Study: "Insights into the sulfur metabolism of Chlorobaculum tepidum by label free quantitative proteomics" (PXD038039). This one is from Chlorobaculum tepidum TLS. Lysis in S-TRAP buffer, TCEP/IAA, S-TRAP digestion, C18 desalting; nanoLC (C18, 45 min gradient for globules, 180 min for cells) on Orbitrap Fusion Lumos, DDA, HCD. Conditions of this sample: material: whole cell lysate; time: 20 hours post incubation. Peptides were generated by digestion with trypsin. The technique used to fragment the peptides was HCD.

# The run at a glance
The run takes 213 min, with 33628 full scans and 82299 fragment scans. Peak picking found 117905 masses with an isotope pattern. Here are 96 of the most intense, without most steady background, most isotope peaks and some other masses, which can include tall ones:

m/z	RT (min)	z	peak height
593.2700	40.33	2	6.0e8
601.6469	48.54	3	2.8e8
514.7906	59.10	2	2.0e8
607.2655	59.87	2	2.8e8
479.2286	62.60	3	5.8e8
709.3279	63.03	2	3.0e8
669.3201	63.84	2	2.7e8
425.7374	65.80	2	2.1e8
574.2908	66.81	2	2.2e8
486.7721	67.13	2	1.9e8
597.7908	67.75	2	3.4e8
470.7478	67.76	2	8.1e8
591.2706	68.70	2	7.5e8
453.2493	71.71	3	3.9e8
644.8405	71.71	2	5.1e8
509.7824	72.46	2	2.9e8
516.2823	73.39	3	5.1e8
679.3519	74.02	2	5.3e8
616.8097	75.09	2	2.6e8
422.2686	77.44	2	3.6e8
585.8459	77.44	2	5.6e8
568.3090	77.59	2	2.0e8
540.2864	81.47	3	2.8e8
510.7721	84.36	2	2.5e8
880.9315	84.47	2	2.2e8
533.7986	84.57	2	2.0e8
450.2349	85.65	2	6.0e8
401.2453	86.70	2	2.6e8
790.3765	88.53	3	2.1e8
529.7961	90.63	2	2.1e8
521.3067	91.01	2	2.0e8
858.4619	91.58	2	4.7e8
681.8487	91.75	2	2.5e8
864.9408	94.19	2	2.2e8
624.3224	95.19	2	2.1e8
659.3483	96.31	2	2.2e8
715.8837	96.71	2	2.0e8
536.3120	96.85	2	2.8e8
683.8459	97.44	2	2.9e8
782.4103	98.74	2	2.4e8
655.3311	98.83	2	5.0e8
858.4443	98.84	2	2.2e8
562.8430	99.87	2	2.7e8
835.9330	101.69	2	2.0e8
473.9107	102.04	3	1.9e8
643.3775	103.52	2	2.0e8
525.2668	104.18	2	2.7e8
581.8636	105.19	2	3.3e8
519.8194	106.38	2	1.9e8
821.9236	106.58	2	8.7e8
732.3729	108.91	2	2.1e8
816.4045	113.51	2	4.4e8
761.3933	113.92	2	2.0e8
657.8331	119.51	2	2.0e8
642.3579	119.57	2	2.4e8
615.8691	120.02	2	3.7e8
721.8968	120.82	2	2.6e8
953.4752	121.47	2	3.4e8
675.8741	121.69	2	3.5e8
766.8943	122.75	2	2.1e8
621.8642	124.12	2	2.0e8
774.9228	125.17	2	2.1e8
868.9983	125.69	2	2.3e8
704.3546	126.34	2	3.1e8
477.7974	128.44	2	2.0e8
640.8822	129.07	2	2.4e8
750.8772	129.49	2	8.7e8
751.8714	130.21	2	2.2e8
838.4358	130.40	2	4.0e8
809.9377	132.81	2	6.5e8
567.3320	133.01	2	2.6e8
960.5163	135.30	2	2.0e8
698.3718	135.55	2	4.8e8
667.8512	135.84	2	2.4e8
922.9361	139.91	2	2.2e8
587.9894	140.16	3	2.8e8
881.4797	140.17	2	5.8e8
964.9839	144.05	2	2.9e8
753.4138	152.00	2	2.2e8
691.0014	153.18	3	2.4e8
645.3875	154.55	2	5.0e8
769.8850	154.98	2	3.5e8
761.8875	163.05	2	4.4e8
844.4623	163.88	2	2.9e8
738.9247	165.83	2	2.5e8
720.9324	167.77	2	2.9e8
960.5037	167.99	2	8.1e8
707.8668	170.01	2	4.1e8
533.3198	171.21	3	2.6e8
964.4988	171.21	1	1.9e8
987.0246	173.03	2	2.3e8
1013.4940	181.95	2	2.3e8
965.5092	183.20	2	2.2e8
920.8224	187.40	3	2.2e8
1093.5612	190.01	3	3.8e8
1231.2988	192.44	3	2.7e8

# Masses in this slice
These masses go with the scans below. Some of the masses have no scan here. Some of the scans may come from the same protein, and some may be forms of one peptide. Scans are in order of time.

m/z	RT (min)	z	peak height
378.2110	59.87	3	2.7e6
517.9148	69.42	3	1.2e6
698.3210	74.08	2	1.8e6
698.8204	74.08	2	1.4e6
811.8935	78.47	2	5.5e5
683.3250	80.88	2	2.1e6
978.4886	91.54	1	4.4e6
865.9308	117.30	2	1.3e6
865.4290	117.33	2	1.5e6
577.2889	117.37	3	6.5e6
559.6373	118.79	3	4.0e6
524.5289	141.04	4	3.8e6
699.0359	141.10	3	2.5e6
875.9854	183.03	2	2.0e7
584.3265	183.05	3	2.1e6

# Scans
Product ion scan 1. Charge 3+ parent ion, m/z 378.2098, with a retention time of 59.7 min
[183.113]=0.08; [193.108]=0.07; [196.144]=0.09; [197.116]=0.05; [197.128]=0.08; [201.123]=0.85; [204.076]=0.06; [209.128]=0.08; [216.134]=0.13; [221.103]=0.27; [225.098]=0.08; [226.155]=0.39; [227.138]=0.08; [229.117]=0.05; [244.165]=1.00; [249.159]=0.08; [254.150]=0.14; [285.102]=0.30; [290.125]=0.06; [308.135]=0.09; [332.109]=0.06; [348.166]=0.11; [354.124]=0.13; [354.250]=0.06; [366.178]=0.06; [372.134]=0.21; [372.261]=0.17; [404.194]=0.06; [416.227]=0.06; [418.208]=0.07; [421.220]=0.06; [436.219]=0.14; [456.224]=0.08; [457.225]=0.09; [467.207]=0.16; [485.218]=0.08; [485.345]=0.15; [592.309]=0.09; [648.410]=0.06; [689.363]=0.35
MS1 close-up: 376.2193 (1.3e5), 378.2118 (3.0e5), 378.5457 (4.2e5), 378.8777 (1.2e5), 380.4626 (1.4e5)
Peak assignments:
y2	244.165
y3	372.261
y4	485.345
y5	648.410
b2	285.102
b3	372.134
b4	485.218
y2-H2O	226.155
y2-NH3	227.138
y3-H2O	354.250
b2-CH4SO	221.103
b3-CH4SO	308.135
b3-H2O	354.124
b4-CH4SO	421.220
b4-H2O	467.207
a4	457.225
Peptide candidates: {"M(+15.99)HSLYLKPK": "99%"}
Protein: Uncharacterized protein (CT1213, Q8KD42)

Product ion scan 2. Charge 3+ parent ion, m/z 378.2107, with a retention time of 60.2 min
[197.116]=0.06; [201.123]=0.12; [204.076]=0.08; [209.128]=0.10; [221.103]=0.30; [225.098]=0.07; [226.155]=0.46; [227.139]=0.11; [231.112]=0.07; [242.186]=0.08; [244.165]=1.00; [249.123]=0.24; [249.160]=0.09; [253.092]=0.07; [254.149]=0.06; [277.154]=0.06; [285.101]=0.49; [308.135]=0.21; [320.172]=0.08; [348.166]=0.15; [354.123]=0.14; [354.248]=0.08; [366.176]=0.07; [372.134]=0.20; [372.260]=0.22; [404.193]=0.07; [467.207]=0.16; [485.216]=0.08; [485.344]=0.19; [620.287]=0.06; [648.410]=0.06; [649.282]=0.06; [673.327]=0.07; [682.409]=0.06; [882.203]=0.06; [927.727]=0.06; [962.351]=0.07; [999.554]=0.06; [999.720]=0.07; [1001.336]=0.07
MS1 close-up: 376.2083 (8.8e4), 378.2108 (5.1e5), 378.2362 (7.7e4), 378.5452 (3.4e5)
The same precursor as scan 1. Shared peaks include scan 1's b2, b3, b4, y2, y3, y4 and y5.
Peak assignments:
y2	244.165
y3	372.260
y4	485.344
y5	648.410
b2	285.101
b3	372.134
b4	485.216
y2-H2O	226.155
y2-NH3	227.139
y3-H2O	354.248
b2-CH4SO	221.103
b3-CH4SO	308.135
b3-H2O	354.123
b4-H2O	467.207
SL internal	201.123
HS internal	225.098
LK internal	242.186
LY-CO internal	249.160
LY internal	277.154
Peptide candidates: {"M(+15.99)HSLYLKPK": "99%"}
Protein: Uncharacterized protein (CT1213, Q8KD42)

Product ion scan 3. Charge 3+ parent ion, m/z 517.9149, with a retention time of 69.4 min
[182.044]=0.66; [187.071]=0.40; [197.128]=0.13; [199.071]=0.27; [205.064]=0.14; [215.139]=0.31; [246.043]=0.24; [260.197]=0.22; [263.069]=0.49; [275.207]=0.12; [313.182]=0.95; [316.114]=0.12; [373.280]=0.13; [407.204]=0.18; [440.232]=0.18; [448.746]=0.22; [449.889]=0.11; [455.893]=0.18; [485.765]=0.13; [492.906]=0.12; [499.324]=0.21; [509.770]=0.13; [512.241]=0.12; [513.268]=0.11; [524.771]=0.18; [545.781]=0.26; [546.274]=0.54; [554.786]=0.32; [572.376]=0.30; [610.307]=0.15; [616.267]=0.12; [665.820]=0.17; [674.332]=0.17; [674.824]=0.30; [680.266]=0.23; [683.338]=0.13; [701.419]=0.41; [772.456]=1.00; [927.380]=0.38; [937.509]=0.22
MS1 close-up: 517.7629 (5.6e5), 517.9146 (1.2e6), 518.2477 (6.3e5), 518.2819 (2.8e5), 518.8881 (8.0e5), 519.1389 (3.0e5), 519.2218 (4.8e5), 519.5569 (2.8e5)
Peak assignments:
y4++	313.182
y6++	448.746
y8++	554.786
y10++	683.338
y10+++	455.893
b2	187.071
b3	316.114
b8	927.380
y6-NH3++	440.232
y8-H2O++	545.781
y8-NH3++	546.274
y9-NH3++	610.307
y10-H2O++	674.332
y10-NH3++	674.824
precursor-NH3+++	512.241
Peptide candidates: {"GEEQPDRDFFRR": "90%"}
Protein: Uncharacterized protein (CT1213, Q8KD42)
Apparently also in the isolation window: DM(+15.99)AEAQLLK, 2+, precursor 517.76. Ions: y2 260.197, b2 263.069, y3 373.280, y5 572.376, y6 701.419, y7 772.456

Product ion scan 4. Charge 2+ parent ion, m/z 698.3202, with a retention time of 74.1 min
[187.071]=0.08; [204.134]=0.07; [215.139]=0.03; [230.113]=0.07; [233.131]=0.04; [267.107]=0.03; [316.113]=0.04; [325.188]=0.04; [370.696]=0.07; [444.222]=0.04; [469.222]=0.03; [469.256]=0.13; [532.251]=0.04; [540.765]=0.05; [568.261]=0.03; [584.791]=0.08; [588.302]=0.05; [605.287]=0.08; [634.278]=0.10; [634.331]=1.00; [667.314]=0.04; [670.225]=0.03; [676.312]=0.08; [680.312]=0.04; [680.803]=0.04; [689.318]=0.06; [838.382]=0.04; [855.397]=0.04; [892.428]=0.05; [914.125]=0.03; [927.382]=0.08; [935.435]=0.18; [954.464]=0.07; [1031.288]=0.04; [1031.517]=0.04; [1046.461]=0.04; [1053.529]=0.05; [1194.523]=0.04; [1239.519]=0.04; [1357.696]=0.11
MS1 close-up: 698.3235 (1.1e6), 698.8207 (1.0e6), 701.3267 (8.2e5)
Compared with scan 3, this peptide measures about 156.10 Da lighter. The peaks in common include scan 3's b2, b3 and b8. Moved by the same mass, divided by the ion's charge: scan 3's y6++ to 370.696 (y5++ here), y10++ to 605.287 (y9++ here).
Peak assignments:
y3	469.256
y5++	370.696
y8++	540.765
y9++	605.287
b2	187.071
b3	316.113
b8	927.382
y6-NH3	838.382
y7-NH3	935.435
y8-NH3++	532.251
precursor-H2O++	689.318
Peptide candidates: {"GEEQPDRDFFR": "99%"}
Protein: Uncharacterized protein (CT1213, Q8KD42)

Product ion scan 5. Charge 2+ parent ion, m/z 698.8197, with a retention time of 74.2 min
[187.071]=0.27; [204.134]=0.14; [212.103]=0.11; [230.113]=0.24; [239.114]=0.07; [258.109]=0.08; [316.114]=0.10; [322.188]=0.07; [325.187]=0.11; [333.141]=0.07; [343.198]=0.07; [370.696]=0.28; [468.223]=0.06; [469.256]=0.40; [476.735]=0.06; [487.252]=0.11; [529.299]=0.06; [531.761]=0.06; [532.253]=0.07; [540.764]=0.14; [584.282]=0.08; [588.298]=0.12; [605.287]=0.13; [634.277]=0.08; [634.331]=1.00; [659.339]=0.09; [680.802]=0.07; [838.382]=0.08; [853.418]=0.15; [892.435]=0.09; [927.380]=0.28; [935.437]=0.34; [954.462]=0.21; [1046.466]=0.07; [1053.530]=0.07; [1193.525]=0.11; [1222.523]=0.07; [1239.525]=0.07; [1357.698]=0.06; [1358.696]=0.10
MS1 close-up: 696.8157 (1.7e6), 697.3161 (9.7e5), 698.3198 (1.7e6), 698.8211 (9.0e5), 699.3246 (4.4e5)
Peak assignments:
y2	322.188
y3	469.256
y4	584.282
y5++	370.696
y7++	476.735
y8++	540.764
y9++	605.287
b2	187.071
b3	316.114
b8	927.380
y6-NH3	838.382
y7-NH3	935.437
y7-NH3++	468.223
y8-H2O++	531.761
y8-NH3++	532.253
EQ-CO internal	230.113
EQ internal	258.109
Peptide candidates: {"GEEQPDRDFFR with an M+1 precursor": "99%"}
Protein: Uncharacterized protein (CT1213, Q8KD42)

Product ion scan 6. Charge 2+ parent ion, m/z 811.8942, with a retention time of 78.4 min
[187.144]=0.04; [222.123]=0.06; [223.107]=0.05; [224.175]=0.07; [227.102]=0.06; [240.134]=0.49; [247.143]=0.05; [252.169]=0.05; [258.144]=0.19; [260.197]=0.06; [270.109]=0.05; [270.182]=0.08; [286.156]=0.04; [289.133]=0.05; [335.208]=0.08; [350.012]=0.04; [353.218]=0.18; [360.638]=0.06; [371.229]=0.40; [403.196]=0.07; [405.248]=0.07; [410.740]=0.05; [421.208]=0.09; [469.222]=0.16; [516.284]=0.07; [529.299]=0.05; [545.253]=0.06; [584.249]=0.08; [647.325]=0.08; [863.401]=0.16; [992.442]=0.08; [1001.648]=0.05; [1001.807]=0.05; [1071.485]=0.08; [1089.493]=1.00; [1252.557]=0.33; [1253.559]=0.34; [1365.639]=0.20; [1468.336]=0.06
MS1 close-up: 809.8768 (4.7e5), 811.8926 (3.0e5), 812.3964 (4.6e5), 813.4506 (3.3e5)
Peak assignments:
y5	647.325
y7	863.401
y8	992.442
y9	1089.493
y9++	545.253
y10	1252.557
y11	1365.639
b2	258.144
b3	371.229
y9-H2O	1071.485
b2-H2O	240.134
b3-H2O	353.218
b4-H2O	516.284
PE internal	227.102
KIY internal	405.248
y10 isotope	1253.559
Peptide candidates: {"EKIYPESETNAWR": "99%"}
Protein: Uncharacterized protein (CT1213, Q8KD42)

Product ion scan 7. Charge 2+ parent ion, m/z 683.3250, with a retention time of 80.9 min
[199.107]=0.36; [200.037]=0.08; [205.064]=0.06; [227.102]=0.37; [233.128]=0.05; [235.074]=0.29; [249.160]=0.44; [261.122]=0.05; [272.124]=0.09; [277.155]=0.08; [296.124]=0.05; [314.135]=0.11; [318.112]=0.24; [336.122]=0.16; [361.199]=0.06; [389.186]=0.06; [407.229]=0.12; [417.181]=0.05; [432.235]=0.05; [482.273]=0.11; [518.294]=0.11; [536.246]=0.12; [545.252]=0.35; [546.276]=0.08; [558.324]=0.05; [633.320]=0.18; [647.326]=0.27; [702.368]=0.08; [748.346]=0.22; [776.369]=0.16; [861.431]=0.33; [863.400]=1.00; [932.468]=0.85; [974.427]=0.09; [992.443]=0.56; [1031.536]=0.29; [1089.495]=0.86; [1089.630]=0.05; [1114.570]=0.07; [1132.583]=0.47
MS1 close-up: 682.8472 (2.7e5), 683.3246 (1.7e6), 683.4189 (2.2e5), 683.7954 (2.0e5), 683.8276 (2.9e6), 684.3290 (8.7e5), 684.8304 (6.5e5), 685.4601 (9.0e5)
Compared with scan 6, this peptide measures about 257.14 Da lighter. Shared peaks include that scan's y5, y7, y8, y9 and y9++.
Peak assignments:
y2	361.199
y3	432.235
y4	546.276
y5	647.326
y6	776.369
y7	863.400
y8	992.443
y9	1089.495
y9++	545.252
b2	277.155
y8-H2O	974.427
y9-H2O++	536.246
a2	249.160
PE-CO internal	199.107
PE internal	227.102
YP-CO internal	233.128
YP internal	261.122
PES-H2O internal	296.124
PES internal	314.135
Peptide candidates: {"IYPESETNAWR": "99%"}
Protein: Uncharacterized protein (CT1213, Q8KD42)
Apparently also in the isolation window: SM(+15.99)TVALDDETIR, 2+, precursor 683.83. Ions: b2 235.074, b3 336.122, y4 518.294, y5 633.320, y6 748.346, y7 861.431, y8 932.468, y9 1031.536, y10 1132.583

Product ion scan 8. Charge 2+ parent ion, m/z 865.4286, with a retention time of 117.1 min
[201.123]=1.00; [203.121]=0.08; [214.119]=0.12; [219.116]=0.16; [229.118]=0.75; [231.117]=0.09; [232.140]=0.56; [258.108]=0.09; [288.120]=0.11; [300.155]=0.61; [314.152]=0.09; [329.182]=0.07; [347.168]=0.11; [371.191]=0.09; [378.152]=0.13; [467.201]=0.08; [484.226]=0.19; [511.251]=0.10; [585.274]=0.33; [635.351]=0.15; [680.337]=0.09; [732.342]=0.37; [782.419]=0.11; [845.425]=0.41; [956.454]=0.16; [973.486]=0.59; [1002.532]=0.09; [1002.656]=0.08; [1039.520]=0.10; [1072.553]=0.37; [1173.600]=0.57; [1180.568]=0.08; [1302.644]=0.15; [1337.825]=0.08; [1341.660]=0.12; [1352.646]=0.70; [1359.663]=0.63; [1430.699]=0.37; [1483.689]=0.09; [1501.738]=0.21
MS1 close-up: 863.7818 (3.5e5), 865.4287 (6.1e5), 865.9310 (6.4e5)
Peak assignments:
y2	232.140
y3	347.168
y4	484.226
y5	585.274
y6	732.342
y7	845.425
y8	973.486
y9	1072.553
y10	1173.600
y11	1302.644
y12	1359.663
y12++	680.337
y13	1430.699
y14	1501.738
b2	229.118
b3	300.155
b4	371.191
y4-NH3	467.201
y8-NH3	956.454
y12-H2O	1341.660
a2	201.123
AGE internal	258.108
GET internal	288.120
TVQ internal	329.182
Peptide candidates: {"DIAAGETVQLFTHDGR": "99%"}
Protein: Uncharacterized protein (CT1213, Q8KD42)
Apparently also in the isolation window: M(+15.99)VMPSEQEFPYTVR, 2+, precursor 865.40. Ions: b3 378.152, y5 635.351, y6 782.419, y8 1039.520, y11 1352.646, y12 1483.689

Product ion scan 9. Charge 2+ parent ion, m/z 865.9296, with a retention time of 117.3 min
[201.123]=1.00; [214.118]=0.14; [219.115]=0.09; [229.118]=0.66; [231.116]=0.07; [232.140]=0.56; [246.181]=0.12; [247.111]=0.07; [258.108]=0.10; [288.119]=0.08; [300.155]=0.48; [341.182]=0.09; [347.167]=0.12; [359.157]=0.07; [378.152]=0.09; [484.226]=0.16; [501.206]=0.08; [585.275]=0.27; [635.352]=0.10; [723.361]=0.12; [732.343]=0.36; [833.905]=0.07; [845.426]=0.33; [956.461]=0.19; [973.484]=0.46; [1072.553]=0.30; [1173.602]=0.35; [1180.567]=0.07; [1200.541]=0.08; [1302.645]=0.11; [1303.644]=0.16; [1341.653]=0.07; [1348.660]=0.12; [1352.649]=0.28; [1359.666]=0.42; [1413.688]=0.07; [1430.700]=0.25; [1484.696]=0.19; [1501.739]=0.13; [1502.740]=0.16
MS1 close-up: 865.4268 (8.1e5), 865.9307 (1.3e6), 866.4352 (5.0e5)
Peak assignments:
y2	232.140
y3	347.167
y4	484.226
y5	585.275
y6	732.343
y7	845.426
y8	973.484
y9	1072.553
y10	1173.602
y11	1302.645
y12	1359.666
y13	1430.700
y14	1501.739
b2	229.118
b3	300.155
y8-NH3	956.461
y12-H2O	1341.653
y13-NH3	1413.688
a2	201.123
AGE internal	258.108
GET internal	288.119
AGET internal	359.157
FTHD internal	501.206
y11 isotope	1303.644
y14 isotope	1502.740
Peptide candidates: {"DIAAGETVQLFTHDGR with an M+1 precursor": "99%"}
Protein: Uncharacterized protein (CT1213, Q8KD42)

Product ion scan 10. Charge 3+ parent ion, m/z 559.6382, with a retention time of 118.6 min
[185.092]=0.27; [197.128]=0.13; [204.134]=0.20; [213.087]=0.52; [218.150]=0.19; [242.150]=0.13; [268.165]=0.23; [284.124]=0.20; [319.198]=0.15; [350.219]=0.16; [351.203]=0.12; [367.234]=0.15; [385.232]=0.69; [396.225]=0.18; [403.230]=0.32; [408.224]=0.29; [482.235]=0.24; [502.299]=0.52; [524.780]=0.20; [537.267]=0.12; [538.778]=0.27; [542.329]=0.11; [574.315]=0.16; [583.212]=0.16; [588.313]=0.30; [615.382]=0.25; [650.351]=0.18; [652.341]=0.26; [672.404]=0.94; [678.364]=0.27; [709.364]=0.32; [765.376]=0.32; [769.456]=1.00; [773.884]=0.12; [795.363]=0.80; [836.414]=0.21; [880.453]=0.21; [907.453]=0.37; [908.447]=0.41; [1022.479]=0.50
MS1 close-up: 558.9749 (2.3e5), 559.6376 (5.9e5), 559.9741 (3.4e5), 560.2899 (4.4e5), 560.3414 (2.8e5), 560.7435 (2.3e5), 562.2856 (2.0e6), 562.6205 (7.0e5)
Peak assignments:
y3	403.230
y4	502.299
y5	615.382
y6	672.404
y7	769.456
y7++	385.232
b3	350.219
b8	795.363
b9	908.447
a9	880.453
GLP internal	268.165
PGLV internal	367.234
Peptide candidates: {"LVHGESDGLPGLVIDR": "90%"}
Protein: Uncharacterized protein (CT1213, Q8KD42)

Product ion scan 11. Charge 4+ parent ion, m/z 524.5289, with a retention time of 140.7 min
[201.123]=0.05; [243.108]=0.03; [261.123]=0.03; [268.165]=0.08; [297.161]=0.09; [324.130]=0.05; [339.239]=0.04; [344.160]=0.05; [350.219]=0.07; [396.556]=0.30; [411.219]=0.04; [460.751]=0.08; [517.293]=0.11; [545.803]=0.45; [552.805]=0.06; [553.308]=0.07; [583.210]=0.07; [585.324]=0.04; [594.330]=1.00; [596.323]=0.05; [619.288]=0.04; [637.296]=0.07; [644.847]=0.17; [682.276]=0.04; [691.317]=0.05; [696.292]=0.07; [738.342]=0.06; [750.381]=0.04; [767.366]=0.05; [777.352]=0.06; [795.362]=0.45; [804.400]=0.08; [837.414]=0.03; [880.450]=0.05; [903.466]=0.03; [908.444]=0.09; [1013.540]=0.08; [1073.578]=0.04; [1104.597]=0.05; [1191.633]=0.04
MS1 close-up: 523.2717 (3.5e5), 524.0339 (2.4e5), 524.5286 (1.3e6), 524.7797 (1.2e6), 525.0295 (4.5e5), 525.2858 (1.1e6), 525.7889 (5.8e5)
Against scan 10, this peptide measures about 418.19 Da heavier. The peaks in common include scan 10's b3, b8 and b9. Shifted by that mass, divided by the ion's charge: scan 10's y7++ to 594.330 (y10++ here).
Peak assignments:
y4++	297.161
y6++	411.219
y7++	460.751
y8++	517.293
y9++	545.803
y10++	594.330
y10+++	396.556
b3	350.219
b7	738.342
b8	795.362
b9	908.444
y5-NH3	691.317
y6-NH3	804.400
y9-NH3	1073.578
y10-H2O++	585.324
b8-H2O	777.352
a8	767.366
a9	880.450
GLP internal	268.165
HGE internal	324.130
Peptide candidates: {"LVHGESDGLPGLVIDRFDR": "99%"}
Protein: Uncharacterized protein (CT1213, Q8KD42)

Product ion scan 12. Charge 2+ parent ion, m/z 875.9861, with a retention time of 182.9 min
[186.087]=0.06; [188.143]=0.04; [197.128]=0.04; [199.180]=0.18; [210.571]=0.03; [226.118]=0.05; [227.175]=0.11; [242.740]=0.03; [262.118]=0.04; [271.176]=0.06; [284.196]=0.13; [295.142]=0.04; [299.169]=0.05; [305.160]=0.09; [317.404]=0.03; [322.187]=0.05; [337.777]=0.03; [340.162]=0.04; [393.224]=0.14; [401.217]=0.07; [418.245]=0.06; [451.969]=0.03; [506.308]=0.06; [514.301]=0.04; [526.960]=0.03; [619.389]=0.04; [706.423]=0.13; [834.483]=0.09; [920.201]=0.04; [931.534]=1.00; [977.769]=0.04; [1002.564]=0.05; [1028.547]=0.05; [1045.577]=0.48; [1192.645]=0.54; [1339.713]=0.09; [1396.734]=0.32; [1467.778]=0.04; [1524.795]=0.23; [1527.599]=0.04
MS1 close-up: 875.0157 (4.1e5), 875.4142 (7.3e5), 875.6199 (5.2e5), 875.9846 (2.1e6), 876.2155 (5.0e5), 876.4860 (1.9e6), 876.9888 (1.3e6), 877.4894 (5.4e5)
Peak assignments:
y2	322.187
y3	393.224
y4	506.308
y5	619.389
y6	706.423
y7	834.483
y8	931.534
y9	1045.577
y10	1192.645
y11	1339.713
y12	1396.734
y13	1467.778
y14	1524.795
b2	227.175
b3	284.196
y2-NH3	305.160
y9-NH3	1028.547
a2	199.180
GAG internal	186.087
PQ internal	226.118
FN internal	262.118
FF internal	295.142
LGAG internal	299.169
NPQ internal	340.162
Peptide candidates: {"LLGAGFFNPQSLIAFR": "99%"}
Protein: Uncharacterized protein (CT1213, Q8KD42)

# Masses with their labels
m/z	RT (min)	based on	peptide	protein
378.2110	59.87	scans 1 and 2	M(+15.99)HSLYLKPK	Uncharacterized protein (Q8KD42)
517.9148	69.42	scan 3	GEEQPDRDFFRR	Uncharacterized protein (Q8KD42)
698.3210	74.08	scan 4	GEEQPDRDFFR	Uncharacterized protein (Q8KD42)
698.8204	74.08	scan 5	GEEQPDRDFFR with an M+1 precursor	Uncharacterized protein (Q8KD42)
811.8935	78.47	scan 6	EKIYPESETNAWR	Uncharacterized protein (Q8KD42)
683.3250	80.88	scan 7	IYPESETNAWR	Uncharacterized protein (Q8KD42)
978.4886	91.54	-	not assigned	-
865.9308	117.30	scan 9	DIAAGETVQLFTHDGR with an M+1 precursor	Uncharacterized protein (Q8KD42)
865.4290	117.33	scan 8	DIAAGETVQLFTHDGR	Uncharacterized protein (Q8KD42)
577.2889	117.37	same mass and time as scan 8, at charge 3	DIAAGETVQLFTHDGR	Uncharacterized protein (Q8KD42)
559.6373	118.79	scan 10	LVHGESDGLPGLVIDR	Uncharacterized protein (Q8KD42)
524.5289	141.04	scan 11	LVHGESDGLPGLVIDRFDR	Uncharacterized protein (Q8KD42)
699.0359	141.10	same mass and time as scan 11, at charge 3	LVHGESDGLPGLVIDRFDR	Uncharacterized protein (Q8KD42)
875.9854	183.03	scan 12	LLGAGFFNPQSLIAFR	Uncharacterized protein (Q8KD42)
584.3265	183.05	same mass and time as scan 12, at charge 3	LLGAGFFNPQSLIAFR	Uncharacterized protein (Q8KD42)

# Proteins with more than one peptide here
- Scans 1, 2, 3, 4, 5, 6, 7, 8, 9, 10, 11 and 12: 9 peptides of Uncharacterized protein (CT1213, Q8KD42). These scans cover residues 1-9, 32-63, 68-79 and 89-120 of its 394 residues.